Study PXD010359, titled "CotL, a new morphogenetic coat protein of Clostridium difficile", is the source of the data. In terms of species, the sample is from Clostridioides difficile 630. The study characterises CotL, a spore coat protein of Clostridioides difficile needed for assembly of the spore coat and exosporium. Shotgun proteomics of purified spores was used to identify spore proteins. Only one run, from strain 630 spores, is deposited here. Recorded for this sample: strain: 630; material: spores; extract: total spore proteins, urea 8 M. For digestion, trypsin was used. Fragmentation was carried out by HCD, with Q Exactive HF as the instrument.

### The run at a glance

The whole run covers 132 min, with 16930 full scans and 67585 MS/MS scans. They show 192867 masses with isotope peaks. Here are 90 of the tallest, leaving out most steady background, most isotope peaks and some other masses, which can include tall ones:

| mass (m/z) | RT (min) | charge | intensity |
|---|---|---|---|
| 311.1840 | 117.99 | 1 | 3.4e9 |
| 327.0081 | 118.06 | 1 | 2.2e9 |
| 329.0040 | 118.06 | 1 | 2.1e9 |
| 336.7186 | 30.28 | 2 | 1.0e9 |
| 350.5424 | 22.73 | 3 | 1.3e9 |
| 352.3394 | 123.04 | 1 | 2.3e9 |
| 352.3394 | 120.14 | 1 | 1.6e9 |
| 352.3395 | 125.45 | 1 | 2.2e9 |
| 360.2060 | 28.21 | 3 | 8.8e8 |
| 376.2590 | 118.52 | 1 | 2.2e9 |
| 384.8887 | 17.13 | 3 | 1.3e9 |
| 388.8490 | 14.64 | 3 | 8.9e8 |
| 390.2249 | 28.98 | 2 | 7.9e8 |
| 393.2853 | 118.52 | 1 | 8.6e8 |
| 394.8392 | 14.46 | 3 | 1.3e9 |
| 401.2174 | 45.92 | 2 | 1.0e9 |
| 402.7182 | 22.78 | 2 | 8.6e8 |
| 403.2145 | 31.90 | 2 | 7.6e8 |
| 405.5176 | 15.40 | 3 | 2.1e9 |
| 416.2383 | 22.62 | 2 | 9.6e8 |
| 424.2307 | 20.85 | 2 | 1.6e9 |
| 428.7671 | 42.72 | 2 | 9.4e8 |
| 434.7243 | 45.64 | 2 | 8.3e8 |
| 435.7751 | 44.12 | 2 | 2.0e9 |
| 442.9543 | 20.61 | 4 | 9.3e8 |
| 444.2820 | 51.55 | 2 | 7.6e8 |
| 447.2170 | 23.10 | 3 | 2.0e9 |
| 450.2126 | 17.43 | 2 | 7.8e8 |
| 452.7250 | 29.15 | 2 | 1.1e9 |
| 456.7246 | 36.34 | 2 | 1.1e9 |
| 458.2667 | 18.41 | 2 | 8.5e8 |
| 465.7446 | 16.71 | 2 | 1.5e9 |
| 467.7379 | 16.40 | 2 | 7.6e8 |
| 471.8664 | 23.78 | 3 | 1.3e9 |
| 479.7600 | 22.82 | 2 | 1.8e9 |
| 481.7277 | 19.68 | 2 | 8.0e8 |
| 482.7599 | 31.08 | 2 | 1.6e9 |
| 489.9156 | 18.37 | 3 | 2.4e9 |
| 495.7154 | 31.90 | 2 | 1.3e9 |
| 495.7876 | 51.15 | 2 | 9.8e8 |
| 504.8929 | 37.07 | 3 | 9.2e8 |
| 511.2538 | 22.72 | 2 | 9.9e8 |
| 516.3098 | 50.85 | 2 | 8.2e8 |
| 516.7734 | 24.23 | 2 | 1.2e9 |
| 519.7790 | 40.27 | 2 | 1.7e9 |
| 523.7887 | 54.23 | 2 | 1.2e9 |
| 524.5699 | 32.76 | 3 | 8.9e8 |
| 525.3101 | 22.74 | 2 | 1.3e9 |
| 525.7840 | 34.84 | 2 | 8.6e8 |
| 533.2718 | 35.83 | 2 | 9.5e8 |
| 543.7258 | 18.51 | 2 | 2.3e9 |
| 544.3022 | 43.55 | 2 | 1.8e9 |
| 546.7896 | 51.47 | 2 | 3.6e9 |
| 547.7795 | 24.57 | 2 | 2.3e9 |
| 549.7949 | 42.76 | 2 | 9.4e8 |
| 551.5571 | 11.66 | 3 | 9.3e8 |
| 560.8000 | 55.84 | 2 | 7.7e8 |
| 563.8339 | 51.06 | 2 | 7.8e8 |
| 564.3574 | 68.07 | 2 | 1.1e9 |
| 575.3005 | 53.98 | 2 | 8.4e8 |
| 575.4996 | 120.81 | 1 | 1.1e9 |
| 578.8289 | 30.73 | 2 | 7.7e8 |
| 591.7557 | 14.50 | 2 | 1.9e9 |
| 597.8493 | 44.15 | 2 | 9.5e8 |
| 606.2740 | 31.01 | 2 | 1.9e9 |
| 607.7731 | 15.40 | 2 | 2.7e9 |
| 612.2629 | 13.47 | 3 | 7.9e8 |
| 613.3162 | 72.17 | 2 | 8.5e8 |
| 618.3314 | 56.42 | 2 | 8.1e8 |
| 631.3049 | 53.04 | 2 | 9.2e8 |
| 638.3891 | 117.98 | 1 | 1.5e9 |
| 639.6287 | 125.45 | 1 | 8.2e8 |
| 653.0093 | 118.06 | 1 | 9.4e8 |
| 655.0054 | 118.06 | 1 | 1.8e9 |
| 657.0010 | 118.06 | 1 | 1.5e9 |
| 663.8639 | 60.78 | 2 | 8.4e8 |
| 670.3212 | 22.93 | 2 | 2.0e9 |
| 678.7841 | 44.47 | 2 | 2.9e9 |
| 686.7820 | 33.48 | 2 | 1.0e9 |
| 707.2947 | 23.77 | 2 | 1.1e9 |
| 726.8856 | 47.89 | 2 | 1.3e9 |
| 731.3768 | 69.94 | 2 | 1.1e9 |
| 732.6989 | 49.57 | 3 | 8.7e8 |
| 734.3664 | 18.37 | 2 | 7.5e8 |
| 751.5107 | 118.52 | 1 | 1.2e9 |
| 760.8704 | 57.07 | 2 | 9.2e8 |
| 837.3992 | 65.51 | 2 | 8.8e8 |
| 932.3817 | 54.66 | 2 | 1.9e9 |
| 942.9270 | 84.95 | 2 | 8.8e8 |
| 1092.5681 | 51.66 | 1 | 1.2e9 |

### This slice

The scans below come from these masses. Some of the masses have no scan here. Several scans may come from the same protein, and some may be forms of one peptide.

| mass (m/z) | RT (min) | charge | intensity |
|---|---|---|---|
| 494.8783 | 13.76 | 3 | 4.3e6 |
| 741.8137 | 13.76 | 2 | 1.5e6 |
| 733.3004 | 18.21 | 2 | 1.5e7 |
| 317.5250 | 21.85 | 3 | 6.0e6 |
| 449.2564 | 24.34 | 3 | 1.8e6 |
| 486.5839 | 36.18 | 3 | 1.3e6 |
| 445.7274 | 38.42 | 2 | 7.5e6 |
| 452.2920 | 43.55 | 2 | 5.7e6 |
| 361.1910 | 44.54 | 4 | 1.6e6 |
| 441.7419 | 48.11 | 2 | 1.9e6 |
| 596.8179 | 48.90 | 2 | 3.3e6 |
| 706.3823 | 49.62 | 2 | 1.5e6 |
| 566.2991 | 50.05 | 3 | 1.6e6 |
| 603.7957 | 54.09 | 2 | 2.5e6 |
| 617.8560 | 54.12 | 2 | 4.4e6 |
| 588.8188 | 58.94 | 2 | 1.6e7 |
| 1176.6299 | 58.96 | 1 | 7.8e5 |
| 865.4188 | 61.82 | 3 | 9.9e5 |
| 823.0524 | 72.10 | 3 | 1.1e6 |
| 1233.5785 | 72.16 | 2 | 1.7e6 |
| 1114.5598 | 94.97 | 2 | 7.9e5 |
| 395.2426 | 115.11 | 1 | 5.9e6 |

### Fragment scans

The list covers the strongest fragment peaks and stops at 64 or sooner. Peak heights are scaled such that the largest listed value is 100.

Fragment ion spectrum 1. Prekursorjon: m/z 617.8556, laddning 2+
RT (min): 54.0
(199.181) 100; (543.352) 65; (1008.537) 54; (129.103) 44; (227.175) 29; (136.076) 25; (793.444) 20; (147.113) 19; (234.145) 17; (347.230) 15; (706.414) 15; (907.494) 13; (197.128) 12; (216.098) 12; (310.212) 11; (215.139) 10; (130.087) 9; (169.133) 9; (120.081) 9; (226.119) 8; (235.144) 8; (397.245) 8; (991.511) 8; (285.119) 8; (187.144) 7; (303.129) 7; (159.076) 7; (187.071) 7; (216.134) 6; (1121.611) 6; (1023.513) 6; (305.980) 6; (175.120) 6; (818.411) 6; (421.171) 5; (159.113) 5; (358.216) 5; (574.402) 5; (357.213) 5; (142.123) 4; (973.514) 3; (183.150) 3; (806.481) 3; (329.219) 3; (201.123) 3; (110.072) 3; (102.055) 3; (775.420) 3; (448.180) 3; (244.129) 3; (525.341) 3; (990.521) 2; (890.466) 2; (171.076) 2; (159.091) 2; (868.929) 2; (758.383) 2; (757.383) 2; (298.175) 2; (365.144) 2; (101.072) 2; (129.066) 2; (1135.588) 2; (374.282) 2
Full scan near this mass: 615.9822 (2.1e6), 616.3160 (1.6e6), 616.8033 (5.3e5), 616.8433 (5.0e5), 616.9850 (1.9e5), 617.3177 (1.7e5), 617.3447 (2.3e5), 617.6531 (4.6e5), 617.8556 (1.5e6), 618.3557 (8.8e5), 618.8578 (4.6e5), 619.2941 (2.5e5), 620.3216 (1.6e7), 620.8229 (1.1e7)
Suggested sequence: IITNSYPVLSK (confidence 99%)
Source protein: Transcriptional regulator, DeoR family (CD630_28500, Q183T9)
Fragment assignments:
129.10 y1-H2O
130.09 y1-NH3
136.08 Y immonium
147.11 y1
169.13 PV-CO internal
187.14 IT-CO internal
197.13 PV internal
199.18 a2
201.12 LS internal
215.14 IT internal
216.10 TN internal
216.13 y2-H2O
227.18 b2
234.15 y2
285.12 TNS-H2O internal
303.13 TNS internal
310.21 b3-H2O
329.22 y3-H2O
347.23 y3
365.14 NSY internal
397.25 PVLS internal
525.34 y5-H2O
543.35 y5
706.41 y6
793.44 y7
890.47 y8-NH3
907.49 y8
990.52 y9-H2O
991.51 y9-NH3
1008.54 y9
1121.61 y10

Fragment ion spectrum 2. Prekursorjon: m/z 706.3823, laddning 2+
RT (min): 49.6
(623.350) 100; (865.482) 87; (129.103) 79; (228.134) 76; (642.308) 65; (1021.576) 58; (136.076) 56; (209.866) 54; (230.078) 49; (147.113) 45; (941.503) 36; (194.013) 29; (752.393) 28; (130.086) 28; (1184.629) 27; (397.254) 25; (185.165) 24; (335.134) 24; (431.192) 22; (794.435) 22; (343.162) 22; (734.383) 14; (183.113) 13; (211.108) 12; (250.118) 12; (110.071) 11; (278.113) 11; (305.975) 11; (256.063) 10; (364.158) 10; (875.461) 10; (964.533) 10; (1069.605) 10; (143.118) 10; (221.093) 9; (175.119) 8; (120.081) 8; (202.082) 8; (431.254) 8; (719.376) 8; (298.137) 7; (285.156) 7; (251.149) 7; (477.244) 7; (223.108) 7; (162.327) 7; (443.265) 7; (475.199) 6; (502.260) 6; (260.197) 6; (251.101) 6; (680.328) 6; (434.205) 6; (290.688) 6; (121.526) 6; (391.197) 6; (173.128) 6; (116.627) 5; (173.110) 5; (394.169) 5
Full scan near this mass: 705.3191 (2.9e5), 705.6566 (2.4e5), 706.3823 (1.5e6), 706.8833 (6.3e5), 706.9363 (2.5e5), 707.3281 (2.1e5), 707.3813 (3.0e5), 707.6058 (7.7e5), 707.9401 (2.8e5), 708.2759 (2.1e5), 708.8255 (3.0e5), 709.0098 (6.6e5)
Suggested sequence: INYGVIEPEHIK (confidence 99%)
Source protein: Transcriptional regulator, DeoR family (CD630_28500, Q183T9)
Fragment assignments:
110.07 H immonium
129.10 y1-H2O
130.09 y1-NH3
136.08 Y immonium
147.11 y1
211.11 b2-NH3
221.09 YG internal
228.13 b2
250.12 NY-CO internal
251.15 HI internal
260.20 y2
278.11 NY internal
335.13 NYG internal
364.16 PEH internal
391.20 b3
397.25 y3
431.19 b4-NH3
434.21 NYGV internal
477.24 PEHI internal
623.35 y5
734.38 y6-H2O
752.39 y6
865.48 y7
1021.58 y9
1184.63 y10

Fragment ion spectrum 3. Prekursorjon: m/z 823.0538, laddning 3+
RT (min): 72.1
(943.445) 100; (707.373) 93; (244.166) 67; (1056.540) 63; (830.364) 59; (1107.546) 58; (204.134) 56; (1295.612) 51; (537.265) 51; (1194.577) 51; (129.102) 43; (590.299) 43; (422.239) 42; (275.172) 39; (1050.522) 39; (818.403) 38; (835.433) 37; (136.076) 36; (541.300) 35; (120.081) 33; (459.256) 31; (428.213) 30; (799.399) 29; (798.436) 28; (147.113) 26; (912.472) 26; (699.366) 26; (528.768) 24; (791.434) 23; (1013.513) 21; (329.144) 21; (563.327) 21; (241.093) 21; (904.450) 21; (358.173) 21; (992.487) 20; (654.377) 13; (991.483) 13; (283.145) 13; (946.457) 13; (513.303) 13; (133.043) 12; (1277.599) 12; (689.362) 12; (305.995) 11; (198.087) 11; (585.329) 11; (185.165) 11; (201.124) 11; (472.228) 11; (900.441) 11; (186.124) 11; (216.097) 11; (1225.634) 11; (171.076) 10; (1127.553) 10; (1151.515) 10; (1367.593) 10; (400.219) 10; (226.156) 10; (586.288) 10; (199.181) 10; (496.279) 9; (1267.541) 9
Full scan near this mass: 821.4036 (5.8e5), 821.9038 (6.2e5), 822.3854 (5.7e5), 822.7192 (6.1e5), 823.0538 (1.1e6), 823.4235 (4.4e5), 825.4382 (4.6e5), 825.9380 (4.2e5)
Suggested sequence: AGAEVILIGNC[Carbamidomethyl]TDC[Carbamidomethyl]SNTVMGSAPK isolated at M+2 (confidence 95%) or AGAEVILIGN[Deamidated]C[Carbamidomethyl]TDC[Carbamidomethyl]SNTVMGSAPK isolated at M+1 (confidence 5%)
Source protein: Electron transfer protein (prdC, Q17ZZ2)
Fragment assignments for the first candidate:
129.10 y1-H2O
133.04 C(cam) immonium
147.11 y1
226.16 y2-H2O
244.17 y2
329.14 b4
400.22 a5
428.21 b5
459.26 y5
513.30 a6
541.30 b6
590.30 y6
654.38 b7
689.36 y7
904.45 y9
991.48 y10
992.49 y10 13C
1151.52 y11
1367.59 y13

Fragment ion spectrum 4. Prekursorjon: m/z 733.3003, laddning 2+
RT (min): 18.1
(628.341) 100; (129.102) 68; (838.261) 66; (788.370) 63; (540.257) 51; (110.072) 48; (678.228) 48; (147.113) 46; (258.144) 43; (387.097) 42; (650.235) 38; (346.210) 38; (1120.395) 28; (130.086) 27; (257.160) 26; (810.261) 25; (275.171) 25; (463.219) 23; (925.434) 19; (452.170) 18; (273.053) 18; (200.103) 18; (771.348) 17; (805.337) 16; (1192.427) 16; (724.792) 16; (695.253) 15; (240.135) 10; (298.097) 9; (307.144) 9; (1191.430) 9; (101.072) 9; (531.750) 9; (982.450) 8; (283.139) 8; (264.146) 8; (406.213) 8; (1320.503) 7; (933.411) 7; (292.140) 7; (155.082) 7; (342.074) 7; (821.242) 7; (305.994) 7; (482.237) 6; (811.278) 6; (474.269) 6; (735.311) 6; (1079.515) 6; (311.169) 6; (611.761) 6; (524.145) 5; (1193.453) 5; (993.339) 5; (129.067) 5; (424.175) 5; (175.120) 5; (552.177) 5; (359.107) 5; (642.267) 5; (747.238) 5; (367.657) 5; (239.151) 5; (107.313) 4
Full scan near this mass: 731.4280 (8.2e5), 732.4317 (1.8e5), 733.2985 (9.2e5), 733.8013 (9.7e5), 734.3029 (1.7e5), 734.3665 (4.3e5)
Suggested sequence: C[Pyro-carbamidomethyl]ENPGHC[Carbamidomethyl]PGQAQK (confidence 75%)
Source protein: Electron transfer protein (prdC, Q17ZZ2), if the peptide is right
Fragment assignments:
101.07 Q immonium
110.07 H immonium
129.10 y1-H2O
130.09 y1-NH3
147.11 y1
155.08 PG internal
200.10 QA internal
257.16 y2-H2O
258.14 y2-NH3
273.05 b2
275.17 y2
283.14 PGQ internal
292.14 PGH internal
298.10 HC[Carbamidomethyl] internal
346.21 y3
359.11 a3
387.10 b3
452.17 PGHC[Carbamidomethyl] internal
463.22 y8++
474.27 y4
482.24 PGQAQ internal
524.15 b5-NH3
531.75 y10-NH3++
540.26 y10++
628.34 y6
650.24 a6
678.23 b6
724.79 prec-NH3++
771.35 y7-NH3
788.37 y7
810.26 a7
821.24 b7-NH3
838.26 b7
925.43 y8
982.45 y9
1079.52 y10
1120.40 b10
1191.43 b11

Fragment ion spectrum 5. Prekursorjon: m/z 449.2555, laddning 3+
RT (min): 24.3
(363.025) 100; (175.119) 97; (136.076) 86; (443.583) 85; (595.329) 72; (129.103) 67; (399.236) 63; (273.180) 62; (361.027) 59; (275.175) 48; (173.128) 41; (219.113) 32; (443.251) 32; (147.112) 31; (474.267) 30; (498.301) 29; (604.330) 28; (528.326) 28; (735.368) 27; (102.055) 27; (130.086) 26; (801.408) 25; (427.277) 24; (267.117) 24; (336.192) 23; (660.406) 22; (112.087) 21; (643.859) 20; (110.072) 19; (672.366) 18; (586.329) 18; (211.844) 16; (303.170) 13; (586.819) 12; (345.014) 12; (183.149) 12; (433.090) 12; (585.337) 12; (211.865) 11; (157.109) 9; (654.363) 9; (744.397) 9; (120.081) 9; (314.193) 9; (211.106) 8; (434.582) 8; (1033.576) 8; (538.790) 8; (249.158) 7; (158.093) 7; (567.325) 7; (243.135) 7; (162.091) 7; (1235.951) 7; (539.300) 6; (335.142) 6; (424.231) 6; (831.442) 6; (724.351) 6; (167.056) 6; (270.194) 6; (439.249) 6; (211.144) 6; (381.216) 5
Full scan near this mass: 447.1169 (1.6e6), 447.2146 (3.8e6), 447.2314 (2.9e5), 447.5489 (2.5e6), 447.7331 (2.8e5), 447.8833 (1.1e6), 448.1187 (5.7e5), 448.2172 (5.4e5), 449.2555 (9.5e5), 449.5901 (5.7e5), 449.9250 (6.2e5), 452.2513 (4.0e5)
Suggested sequence: RLEVSSETIRR (confidence 99%)
Source protein: Transcriptional regulator, DeoR family (CD630_28500, Q183T9)
Fragment assignments:
102.06 E immonium
112.09 R-NH3 immonium
157.11 y1-H2O
158.09 y1-NH3
175.12 y1
243.14 LE internal
270.19 b2
273.18 y4++
314.19 y2-NH3
381.22 y6++
399.24 b3
427.28 y3-NH3
443.25 prec-H2O+++
443.58 prec-NH3+++
474.27 y8++
498.30 b4
528.33 y4-NH3
538.79 y9++
567.33 b5-H2O
585.34 b5
586.33 b10++
586.82 y10-NH3++
595.33 y10++
654.36 b6-H2O
672.37 b6
744.40 y6-NH3
801.41 b7
831.44 y7-NH3

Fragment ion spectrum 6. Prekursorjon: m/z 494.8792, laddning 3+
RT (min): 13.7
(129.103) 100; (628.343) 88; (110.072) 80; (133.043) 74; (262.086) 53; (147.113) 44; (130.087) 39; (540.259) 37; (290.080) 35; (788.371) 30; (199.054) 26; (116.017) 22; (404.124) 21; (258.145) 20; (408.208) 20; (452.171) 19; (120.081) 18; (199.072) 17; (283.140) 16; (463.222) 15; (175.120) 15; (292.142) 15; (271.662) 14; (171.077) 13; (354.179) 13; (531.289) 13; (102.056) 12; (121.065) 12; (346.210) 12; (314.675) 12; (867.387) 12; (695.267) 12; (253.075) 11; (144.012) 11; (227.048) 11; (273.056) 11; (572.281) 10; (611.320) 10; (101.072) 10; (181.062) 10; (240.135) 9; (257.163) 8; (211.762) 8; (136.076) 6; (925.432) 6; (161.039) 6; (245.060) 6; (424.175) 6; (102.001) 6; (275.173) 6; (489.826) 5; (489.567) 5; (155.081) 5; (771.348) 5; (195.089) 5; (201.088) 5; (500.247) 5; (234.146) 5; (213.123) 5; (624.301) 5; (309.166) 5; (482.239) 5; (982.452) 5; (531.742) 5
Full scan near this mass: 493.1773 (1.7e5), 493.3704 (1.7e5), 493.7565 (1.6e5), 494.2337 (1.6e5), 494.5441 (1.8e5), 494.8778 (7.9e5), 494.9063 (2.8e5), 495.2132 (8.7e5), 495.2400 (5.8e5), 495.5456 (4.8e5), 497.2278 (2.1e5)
Suggested sequence: C[Carbamidomethyl]ENPGHC[Carbamidomethyl]PGQAQK (confidence 99%)
Source protein: Electron transfer protein (prdC, Q17ZZ2)
Fragment assignments:
101.07 Q immonium
102.06 E immonium
110.07 H immonium
129.10 y1-H2O
130.09 y1-NH3
133.04 a1
147.11 y1
155.08 PG internal
195.09 GH internal
257.16 y2-H2O
258.15 y2-NH3
262.09 a2
275.17 y2
283.14 PGQ internal
290.08 b2
292.14 PGH internal
314.68 y6++
346.21 y3
354.18 PGQA internal
404.12 b3
452.17 PGHC[Carbamidomethyl] internal
463.22 y8++
482.24 PGQAQ internal
531.29 y5
531.74 y10-NH3++
540.26 y10++
611.32 y6-NH3
628.34 y6
695.27 b6
771.35 y7-NH3
788.37 y7
925.43 y8
982.45 y9

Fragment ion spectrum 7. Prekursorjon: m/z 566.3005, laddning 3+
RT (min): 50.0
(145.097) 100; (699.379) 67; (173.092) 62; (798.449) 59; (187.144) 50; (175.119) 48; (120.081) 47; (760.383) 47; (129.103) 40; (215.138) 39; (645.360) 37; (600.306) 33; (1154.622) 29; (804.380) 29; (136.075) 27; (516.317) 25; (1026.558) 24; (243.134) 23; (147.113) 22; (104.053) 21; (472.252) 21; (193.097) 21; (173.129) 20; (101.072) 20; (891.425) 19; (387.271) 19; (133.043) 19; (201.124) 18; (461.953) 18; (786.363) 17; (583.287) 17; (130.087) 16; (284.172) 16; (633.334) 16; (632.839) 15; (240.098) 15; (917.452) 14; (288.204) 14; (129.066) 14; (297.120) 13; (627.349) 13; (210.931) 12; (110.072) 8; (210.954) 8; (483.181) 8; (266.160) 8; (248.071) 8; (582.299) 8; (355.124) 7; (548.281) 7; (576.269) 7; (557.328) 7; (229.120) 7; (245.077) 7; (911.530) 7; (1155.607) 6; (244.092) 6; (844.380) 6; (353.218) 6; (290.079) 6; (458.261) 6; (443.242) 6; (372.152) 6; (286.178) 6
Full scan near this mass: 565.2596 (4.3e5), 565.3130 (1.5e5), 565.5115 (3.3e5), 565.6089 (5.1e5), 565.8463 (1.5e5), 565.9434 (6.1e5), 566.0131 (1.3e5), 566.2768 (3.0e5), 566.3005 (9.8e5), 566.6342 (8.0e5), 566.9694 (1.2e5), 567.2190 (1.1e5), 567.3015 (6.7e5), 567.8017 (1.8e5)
Suggested sequence: TALEQGADIVVQSTHK (confidence 99%)
Source protein: Arginine decarboxylase (CD630_35510, Q181F1)
Fragment assignments:
101.07 Q immonium
110.07 H immonium
129.07 GA internal
129.10 y1-H2O
130.09 y1-NH3
145.10 a2
147.11 y1
173.09 b2
201.12 DI-CO internal
215.14 LE-CO internal
229.12 DI internal
243.13 LE internal
244.09 GAD internal
266.16 y2-H2O
284.17 y2
286.18 b3
372.15 QGAD internal
472.25 y4
583.29 y5-NH3
600.31 b6
632.84 y12-H2O++
633.33 y12-NH3++
699.38 y6
786.36 b8
798.45 y7
911.53 y8
1026.56 y9
1154.62 y11
Likely co-fragmented peptide: KSLEVSC[Carbamidomethyl]MDEEVIR [z=3] - y1 175.12, y2 288.20, y3 387.27, b4 458.26, y4 516.32, b5 557.33, y5 645.36, y6 760.38, y7 891.43

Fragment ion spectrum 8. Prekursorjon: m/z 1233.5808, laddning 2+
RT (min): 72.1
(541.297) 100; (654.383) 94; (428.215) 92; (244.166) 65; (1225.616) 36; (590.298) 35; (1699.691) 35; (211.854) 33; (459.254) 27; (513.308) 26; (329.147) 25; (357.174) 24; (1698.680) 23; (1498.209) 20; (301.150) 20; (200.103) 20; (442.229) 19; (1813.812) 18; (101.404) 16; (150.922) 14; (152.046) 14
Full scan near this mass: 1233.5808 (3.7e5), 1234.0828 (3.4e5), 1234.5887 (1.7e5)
Suggested sequence: AGAEVILIGNC[Carbamidomethyl]TDC[Carbamidomethyl]SNTVMGSAPK isolated at M+1 (confidence 90%)
Source protein: Electron transfer protein (prdC, Q17ZZ2)
Fragment assignments:
200.10 b3
244.17 y2
301.15 a4
329.15 b4
428.22 b5
442.23 y5-NH3
459.25 y5
541.30 b6
590.30 y6
654.38 b7
1698.68 y16
1699.69 y16 13C

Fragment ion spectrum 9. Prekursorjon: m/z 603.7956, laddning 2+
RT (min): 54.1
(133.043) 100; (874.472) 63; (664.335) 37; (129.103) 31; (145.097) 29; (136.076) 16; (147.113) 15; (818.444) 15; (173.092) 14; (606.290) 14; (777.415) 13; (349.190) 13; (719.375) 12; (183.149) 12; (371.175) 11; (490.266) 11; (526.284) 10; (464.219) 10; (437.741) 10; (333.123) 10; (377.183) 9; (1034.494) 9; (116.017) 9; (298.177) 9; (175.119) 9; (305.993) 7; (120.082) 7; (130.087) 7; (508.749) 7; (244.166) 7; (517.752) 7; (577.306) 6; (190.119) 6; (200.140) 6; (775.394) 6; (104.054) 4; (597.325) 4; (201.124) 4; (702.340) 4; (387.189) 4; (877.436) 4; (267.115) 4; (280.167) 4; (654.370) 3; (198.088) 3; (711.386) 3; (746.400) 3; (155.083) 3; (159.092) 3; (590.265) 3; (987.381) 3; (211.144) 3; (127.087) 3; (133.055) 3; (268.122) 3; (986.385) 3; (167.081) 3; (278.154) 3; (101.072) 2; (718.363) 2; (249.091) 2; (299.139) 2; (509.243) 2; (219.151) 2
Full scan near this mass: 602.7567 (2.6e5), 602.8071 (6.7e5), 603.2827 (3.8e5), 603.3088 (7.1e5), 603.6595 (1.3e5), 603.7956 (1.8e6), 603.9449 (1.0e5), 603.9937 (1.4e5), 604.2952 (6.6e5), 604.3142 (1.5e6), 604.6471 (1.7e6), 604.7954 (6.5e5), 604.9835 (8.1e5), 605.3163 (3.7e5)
Suggested sequence: TAC[Carbamidomethyl]PISIDAMK (confidence 99%)
Source protein: Transcriptional regulator, DeoR family (CD630_28500, Q183T9)
Fragment assignments:
104.05 M immonium
129.10 y1-H2O
130.09 y1-NH3
133.04 C(cam) immonium
145.10 a2
147.11 y1
155.08 b2-H2O
173.09 b2
183.15 PI-CO internal
201.12 IS internal
211.14 PI internal
278.15 y2
280.17 PIS-H2O internal
298.18 PIS internal
333.12 b3
349.19 y3
371.18 C[Carbamidomethyl]PI internal
387.19 SIDA internal
437.74 y8++
464.22 y4
508.75 y9-H2O++
509.24 y9-NH3++
517.75 y9++
577.31 y5
597.33 PISIDA internal
664.34 y6
777.42 y7
874.47 y8
1034.49 y9

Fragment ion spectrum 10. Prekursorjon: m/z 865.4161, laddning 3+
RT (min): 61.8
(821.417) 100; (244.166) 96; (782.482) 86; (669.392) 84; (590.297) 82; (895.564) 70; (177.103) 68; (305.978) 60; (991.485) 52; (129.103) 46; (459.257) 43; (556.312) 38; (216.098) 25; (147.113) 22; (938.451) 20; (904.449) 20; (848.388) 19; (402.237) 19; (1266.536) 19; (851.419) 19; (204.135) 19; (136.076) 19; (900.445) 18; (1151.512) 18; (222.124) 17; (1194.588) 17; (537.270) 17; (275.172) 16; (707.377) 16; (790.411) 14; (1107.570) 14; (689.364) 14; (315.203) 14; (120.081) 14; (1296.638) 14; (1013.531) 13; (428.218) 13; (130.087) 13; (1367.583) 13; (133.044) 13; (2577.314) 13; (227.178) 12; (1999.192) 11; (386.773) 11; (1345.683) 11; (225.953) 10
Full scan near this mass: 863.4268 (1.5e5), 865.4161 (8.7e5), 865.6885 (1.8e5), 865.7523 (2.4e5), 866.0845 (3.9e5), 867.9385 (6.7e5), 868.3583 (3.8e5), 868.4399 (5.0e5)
Suggested sequence: KAGAEVILIGNC[Carbamidomethyl]TDC[Carbamidomethyl]SNTVMGSAPK isolated at M+1 (confidence 70%) or KAGAEVILIGN[Deamidated]C[Carbamidomethyl]TDC[Carbamidomethyl]SNTVMGSAPK (confidence 25%)
Source protein: Electron transfer protein (prdC, Q17ZZ2)
Fragment assignments for the first candidate:
129.10 y1-H2O
130.09 y1-NH3
133.04 C(cam) immonium
147.11 y1
216.10 NT internal
227.18 IL internal
244.17 y2
315.20 y3
402.24 y4
459.26 y5
556.31 b6
590.30 y6
669.39 b7
689.36 y7
782.48 b8
790.41 y8
895.56 b9
904.45 y9
991.49 y10
1151.51 y11
1266.54 y12
1367.58 y13

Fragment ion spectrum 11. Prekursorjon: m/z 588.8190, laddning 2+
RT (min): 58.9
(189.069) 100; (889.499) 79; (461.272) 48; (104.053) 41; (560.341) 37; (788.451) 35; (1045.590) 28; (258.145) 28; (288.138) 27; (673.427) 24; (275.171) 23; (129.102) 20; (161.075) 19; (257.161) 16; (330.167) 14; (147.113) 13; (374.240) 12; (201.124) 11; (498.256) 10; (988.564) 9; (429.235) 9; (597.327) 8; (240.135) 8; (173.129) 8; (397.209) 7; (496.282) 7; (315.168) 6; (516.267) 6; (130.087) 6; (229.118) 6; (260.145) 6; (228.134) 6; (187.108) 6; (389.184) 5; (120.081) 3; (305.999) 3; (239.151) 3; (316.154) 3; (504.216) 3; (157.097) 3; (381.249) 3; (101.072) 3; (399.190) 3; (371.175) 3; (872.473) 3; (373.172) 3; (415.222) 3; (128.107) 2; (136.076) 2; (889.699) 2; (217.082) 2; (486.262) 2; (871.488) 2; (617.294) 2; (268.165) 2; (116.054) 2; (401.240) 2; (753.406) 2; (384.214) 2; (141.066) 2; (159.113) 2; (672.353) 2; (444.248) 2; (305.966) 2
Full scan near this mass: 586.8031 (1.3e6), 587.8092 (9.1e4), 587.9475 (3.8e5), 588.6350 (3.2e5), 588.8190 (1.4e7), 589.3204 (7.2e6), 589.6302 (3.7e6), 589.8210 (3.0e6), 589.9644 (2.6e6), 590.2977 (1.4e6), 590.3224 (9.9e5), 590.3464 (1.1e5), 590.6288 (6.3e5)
Suggested sequence: MGVTDIVSVQK (confidence 99%)
Source protein: Electron transfer protein (prdC, Q17ZZ2)
Fragment assignments:
101.07 Q immonium
104.05 M immonium
129.10 y1-H2O
130.09 y1-NH3
147.11 y1
157.10 GV internal
159.11 VS-CO internal
161.08 a2
173.13 VT-CO internal
187.11 VS internal
189.07 b2
201.12 VT internal
217.08 TD internal
228.13 VQ internal
229.12 DI internal
257.16 y2-H2O
258.15 y2-NH3
260.15 a3
275.17 y2
288.14 b3
315.17 SVQ internal
330.17 TDI internal
371.18 b4-H2O
373.17 GVTD internal
374.24 y3
389.18 b4
415.22 DIVS internal
429.24 VTDI internal
444.25 y4-NH3
461.27 y4
504.22 b5
560.34 y5
617.29 b6
673.43 y6
788.45 y7
871.49 y8-H2O
872.47 y8-NH3
889.50 y8
988.56 y9
1045.59 y10

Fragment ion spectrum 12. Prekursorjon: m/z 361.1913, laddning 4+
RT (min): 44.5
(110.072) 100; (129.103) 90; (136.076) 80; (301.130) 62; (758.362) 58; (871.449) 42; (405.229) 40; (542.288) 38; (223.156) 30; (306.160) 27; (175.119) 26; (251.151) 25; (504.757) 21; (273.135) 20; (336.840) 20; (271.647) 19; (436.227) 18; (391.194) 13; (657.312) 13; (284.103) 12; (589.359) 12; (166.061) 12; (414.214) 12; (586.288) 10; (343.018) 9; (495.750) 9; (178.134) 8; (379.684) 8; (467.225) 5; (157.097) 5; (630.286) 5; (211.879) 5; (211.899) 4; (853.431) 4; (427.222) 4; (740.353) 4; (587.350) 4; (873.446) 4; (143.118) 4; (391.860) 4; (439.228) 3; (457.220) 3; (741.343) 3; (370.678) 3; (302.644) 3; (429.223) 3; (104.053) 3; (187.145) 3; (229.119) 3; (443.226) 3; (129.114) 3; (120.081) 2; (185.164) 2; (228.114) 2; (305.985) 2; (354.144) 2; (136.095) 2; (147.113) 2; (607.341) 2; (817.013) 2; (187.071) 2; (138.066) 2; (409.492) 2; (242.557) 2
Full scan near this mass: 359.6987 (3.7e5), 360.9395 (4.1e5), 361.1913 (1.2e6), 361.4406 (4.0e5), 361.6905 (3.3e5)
Suggested sequence: LGVYHITDHVMR isolated at M+1 (confidence 99%)
Source protein: Electron transfer protein (prdC, Q17ZZ2)
Fragment assignments:
104.05 M immonium
110.07 H immonium
129.10 GV-CO internal
129.11 R immonium
136.08 Y immonium
143.12 a2
157.10 GV internal
175.12 y1
223.16 HI-CO internal
251.15 HI internal
271.65 y4++
273.14 YH-CO internal
301.13 YH internal
306.16 y2
336.84 y8+++
354.14 TDH internal
370.68 y6-H2O++
379.68 y6++
391.19 y9+++
405.23 y3
414.21 YHI internal
427.22 y7-H2O++
436.23 y7++
443.23 y11+++
457.22 GVYH internal
467.23 HITD internal
495.75 y8-H2O++
504.76 y8++
542.29 y4
586.29 y9++
657.31 y5
740.35 y6-H2O
741.34 y6-NH3
758.36 y6
853.43 y7-H2O
871.45 y7

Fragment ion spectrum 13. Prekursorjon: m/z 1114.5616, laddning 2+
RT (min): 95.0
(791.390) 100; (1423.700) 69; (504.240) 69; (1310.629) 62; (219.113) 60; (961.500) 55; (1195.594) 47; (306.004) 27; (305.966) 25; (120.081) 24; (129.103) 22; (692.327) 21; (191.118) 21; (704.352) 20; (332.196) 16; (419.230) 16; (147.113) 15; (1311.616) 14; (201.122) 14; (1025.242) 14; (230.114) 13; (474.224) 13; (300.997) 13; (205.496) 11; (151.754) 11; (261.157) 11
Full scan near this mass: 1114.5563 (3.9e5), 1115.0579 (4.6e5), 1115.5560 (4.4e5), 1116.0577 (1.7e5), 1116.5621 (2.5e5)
Suggested sequence: AFISSEGILDSFGISSIDQNK (confidence 99%)
Source protein: Transcriptional regulator, DeoR family (CD630_28500, Q183T9)
Fragment assignments:
120.08 F immonium
129.10 y1-H2O
147.11 y1
191.12 a2
201.12 IS internal
219.11 b2
261.16 y2
332.20 b3
419.23 b4
504.24 y4
692.33 b7
704.35 y6
791.39 y7
961.50 y9
1195.59 y11
1310.63 y12
1423.70 y13

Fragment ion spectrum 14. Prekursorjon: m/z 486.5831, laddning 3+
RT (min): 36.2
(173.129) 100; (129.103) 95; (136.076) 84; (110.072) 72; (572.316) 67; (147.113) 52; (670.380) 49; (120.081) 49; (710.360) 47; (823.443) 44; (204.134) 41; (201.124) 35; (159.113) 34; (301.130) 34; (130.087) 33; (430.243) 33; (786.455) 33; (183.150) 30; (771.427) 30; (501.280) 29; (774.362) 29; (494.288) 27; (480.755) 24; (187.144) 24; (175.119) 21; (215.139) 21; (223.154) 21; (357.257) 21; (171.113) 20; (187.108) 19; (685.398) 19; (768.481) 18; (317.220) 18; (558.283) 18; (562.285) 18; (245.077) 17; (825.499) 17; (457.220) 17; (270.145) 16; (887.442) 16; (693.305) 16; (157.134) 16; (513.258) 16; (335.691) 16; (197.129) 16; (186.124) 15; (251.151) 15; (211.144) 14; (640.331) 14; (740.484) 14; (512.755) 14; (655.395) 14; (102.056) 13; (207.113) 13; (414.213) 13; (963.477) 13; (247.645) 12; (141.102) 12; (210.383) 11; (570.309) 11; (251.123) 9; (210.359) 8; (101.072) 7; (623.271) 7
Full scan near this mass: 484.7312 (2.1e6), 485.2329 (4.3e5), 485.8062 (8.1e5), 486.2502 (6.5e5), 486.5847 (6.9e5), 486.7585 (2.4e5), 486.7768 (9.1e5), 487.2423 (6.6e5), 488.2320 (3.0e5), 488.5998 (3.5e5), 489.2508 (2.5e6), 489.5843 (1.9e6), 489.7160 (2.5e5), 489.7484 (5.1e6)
Suggested sequence: LGVYHITDHVM[Oxidation]R isolated at M+1 (confidence 70%)
Source protein: Electron transfer protein (prdC, Q17ZZ2), if the peptide is right
Fragment assignments:
110.07 H immonium
136.08 Y immonium
171.11 b2
175.12 y1
480.76 y8-CH4SO++
494.29 y4-CH4SO
512.76 y8++
513.26 y8++ 13C
558.28 y4
570.31 b5
710.36 y6-CH4SO
774.36 y6
823.44 y7-CH4SO
887.44 y7

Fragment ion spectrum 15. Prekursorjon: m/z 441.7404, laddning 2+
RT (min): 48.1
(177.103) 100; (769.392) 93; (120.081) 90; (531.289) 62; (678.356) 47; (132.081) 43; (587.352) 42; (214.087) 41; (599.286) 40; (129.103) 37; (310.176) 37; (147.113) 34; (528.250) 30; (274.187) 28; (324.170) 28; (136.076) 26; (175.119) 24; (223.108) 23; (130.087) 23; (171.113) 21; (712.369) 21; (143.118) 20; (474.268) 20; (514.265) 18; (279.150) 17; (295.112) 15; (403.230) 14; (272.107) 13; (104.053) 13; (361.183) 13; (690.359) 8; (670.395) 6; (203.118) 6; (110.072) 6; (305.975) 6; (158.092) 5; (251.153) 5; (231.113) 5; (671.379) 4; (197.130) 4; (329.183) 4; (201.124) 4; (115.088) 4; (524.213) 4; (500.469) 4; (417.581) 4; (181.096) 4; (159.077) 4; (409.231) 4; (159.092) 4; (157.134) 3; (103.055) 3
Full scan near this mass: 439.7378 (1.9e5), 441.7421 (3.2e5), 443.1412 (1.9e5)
Suggested sequence: IGIASMYK (confidence 99%)
Source protein: Transcriptional regulator, DeoR family (CD630_28500, Q183T9)
Fragment assignments:
104.05 M immonium
129.10 y1-H2O
130.09 y1-NH3
136.08 Y immonium
143.12 a2
147.11 y1
171.11 b2
310.18 y2
329.18 GIAS internal
528.25 y4
599.29 y5
712.37 y6
769.39 y7

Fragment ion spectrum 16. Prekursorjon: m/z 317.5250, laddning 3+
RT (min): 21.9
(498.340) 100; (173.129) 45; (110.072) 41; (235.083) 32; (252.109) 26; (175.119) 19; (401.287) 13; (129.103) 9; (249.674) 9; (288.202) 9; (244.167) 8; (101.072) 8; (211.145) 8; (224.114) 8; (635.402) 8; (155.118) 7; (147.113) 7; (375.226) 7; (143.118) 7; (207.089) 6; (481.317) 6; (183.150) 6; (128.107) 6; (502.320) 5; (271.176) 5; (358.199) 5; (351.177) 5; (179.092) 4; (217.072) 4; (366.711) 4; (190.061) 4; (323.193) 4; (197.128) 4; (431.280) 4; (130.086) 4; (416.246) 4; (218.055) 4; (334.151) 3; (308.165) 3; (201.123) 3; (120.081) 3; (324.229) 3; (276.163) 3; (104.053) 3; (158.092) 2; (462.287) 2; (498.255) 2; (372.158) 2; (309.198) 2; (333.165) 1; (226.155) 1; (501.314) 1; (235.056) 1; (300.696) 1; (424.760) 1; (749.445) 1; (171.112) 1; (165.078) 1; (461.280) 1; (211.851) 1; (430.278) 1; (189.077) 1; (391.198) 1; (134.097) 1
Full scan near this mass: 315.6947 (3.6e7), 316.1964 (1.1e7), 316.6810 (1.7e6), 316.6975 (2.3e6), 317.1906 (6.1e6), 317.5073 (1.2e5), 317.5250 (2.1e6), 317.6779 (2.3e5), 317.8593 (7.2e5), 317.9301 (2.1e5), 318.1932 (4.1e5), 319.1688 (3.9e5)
Suggested sequence: TVNHPLIR isolated at M+1 (confidence 99%)
Source protein: Electron transfer protein (prdC, Q17ZZ2)
Fragment assignments:
110.07 H immonium
158.09 y1-NH3
173.13 a2
175.12 y1
183.15 PL-CO internal
201.12 b2
211.15 PL internal
224.11 NH-CO internal
249.67 y4++
252.11 NH internal
271.18 y2-NH3
288.20 y2
324.23 PLI internal
351.18 VNH internal
366.71 y6-NH3++
375.23 y6++
401.29 y3
416.25 y7-NH3++
424.76 y7++
481.32 y4-NH3
498.34 y4
635.40 y5
749.45 y6

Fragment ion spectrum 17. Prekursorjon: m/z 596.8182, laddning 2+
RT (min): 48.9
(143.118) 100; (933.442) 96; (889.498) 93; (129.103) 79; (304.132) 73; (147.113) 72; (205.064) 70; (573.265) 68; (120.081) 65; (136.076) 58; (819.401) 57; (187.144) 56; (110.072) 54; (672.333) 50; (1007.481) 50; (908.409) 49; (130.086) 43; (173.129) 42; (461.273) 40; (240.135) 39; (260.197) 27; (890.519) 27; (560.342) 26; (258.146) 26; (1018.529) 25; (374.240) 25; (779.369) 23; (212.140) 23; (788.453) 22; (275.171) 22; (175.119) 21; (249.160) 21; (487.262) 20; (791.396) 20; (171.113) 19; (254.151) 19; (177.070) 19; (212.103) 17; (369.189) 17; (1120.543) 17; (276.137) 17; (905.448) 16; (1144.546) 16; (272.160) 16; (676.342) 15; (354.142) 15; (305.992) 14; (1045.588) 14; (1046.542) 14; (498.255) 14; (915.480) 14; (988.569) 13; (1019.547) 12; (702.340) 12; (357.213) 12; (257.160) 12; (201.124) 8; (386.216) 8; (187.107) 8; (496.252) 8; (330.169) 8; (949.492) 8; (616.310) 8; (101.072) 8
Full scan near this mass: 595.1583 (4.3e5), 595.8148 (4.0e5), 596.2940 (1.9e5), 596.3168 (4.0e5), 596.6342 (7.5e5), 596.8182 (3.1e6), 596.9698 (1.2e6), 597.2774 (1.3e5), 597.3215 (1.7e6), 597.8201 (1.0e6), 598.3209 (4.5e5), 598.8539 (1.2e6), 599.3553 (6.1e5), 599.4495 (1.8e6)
Compared with scan 11, the neutral mass is about 16.00 Da heavier. Shared peaks include scan 11's y2, y3, y4, y5, y7, y8, y9 and y10. Shifted by that mass: scan 11's b2 to 205.06, b3 to 304.13.
Suggested sequence: M[Oxidation]GVTDIVSVQK (confidence 99%)
Source protein: Electron transfer protein (prdC, Q17ZZ2)
Fragment assignments:
101.07 Q immonium
129.10 y1-H2O
130.09 y1-NH3
147.11 y1
177.07 a2
205.06 b2
240.14 b3-CH4SO
257.16 y2-H2O
258.15 y2-NH3
272.16 y5-NH3++
275.17 y2
276.14 a3
304.13 b3
330.17 TDI internal
357.21 y3-NH3
374.24 y3
386.22 y7-NH3++
461.27 y4
560.34 y5
788.45 y7
791.40 a8
819.40 b8
889.50 y8
988.57 y9
1045.59 y10

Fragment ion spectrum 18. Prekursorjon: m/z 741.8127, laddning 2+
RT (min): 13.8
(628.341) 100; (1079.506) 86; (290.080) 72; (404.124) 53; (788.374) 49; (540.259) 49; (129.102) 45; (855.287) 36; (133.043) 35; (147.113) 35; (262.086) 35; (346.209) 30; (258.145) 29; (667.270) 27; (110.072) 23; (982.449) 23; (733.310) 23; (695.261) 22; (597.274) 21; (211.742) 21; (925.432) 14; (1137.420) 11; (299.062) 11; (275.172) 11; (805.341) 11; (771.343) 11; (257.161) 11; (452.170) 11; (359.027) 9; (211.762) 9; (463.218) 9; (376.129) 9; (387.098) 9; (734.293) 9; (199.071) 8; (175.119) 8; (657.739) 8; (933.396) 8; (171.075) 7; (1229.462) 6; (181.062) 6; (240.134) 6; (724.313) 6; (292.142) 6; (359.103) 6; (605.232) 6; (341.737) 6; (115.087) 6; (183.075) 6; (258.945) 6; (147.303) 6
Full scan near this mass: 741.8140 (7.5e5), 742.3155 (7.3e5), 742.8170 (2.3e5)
The same neutral mass as scan 6, in a different charge state and at about the same time. Shared peaks include scan 6's y2, y3, y6, y7, y8, y8++, y9 and y10++.
Suggested sequence: C[Carbamidomethyl]ENPGHC[Carbamidomethyl]PGQAQK (confidence 99%)
Source protein: Electron transfer protein (prdC, Q17ZZ2)
Fragment assignments:
110.07 H immonium
129.10 y1-H2O
133.04 a1
147.11 y1
257.16 y2-H2O
258.15 y2-NH3
262.09 a2
275.17 y2
290.08 b2
292.14 PGH internal
346.21 y3
376.13 a3
387.10 b3-NH3
404.12 b3
452.17 PGHC[Carbamidomethyl] internal
463.22 y8++
540.26 y10++
597.27 y11++
628.34 y6
695.26 b6
733.31 prec-NH3++
771.34 y7-NH3
788.37 y7
855.29 b7
925.43 y8
982.45 y9
1079.51 y10
1137.42 b10

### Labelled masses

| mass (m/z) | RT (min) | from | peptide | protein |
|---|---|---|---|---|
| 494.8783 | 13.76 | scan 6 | C[Carbamidomethyl]ENPGHC[Carbamidomethyl]PGQAQK | prdC |
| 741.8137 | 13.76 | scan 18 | C[Carbamidomethyl]ENPGHC[Carbamidomethyl]PGQAQK | prdC |
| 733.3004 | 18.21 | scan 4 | C[Pyro-carbamidomethyl]ENPGHC[Carbamidomethyl]PGQAQK (uncertain) | prdC, if the peptide is right |
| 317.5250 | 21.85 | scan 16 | TVNHPLIR isolated at M+1 | prdC |
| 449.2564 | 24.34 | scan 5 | RLEVSSETIRR | Transcriptional regulator, DeoR family (Q183T9) |
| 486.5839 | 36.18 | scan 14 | LGVYHITDHVM[Oxidation]R isolated at M+1 (uncertain) | prdC, if the peptide is right |
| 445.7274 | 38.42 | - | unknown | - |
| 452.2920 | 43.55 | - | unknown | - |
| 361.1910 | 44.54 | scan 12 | LGVYHITDHVMR isolated at M+1 | prdC |
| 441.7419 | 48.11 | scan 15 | IGIASMYK | Transcriptional regulator, DeoR family (Q183T9) |
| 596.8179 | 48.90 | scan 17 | M[Oxidation]GVTDIVSVQK | prdC |
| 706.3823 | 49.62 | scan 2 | INYGVIEPEHIK | Transcriptional regulator, DeoR family (Q183T9) |
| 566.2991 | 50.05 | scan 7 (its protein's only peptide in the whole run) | TALEQGADIVVQSTHK | Arginine decarboxylase (Q181F1) (rests on one peptide) |
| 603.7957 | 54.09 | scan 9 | TAC[Carbamidomethyl]PISIDAMK | Transcriptional regulator, DeoR family (Q183T9) |
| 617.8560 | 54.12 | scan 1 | IITNSYPVLSK | Transcriptional regulator, DeoR family (Q183T9) |
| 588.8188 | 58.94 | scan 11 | MGVTDIVSVQK | prdC |
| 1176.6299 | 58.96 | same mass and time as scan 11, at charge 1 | MGVTDIVSVQK | prdC |
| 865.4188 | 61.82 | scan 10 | KAGAEVILIGNC[Carbamidomethyl]TDC[Carbamidomethyl]SNTVMGSAPK isolated at M+1 (uncertain) | prdC |
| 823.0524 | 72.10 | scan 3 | AGAEVILIGNC[Carbamidomethyl]TDC[Carbamidomethyl]SNTVMGSAPK isolated at M+2 | prdC |
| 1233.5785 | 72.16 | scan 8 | AGAEVILIGNC[Carbamidomethyl]TDC[Carbamidomethyl]SNTVMGSAPK isolated at M+1 | prdC |
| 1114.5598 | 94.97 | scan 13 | AFISSEGILDSFGISSIDQNK | Transcriptional regulator, DeoR family (Q183T9) |
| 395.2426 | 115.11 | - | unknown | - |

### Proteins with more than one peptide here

- Scans 1, 2, 5, 9, 13 and 15: 6 peptides of Transcriptional regulator, DeoR family (CD630_28500, Q183T9). These scans cover residues 30-40, 61-72, 121-131, 159-169, 176-196 and 219-226 of its 261 residues.
- Scans 3, 6, 8, 10, 11, 12, 16, 17 and 18: 6 peptides of Electron transfer protein (prdC, Q17ZZ2). These scans cover residues 339-349, 362-374, 380-404 and 407-426 of its 437 residues. Scans 4 and 14 may belong here too.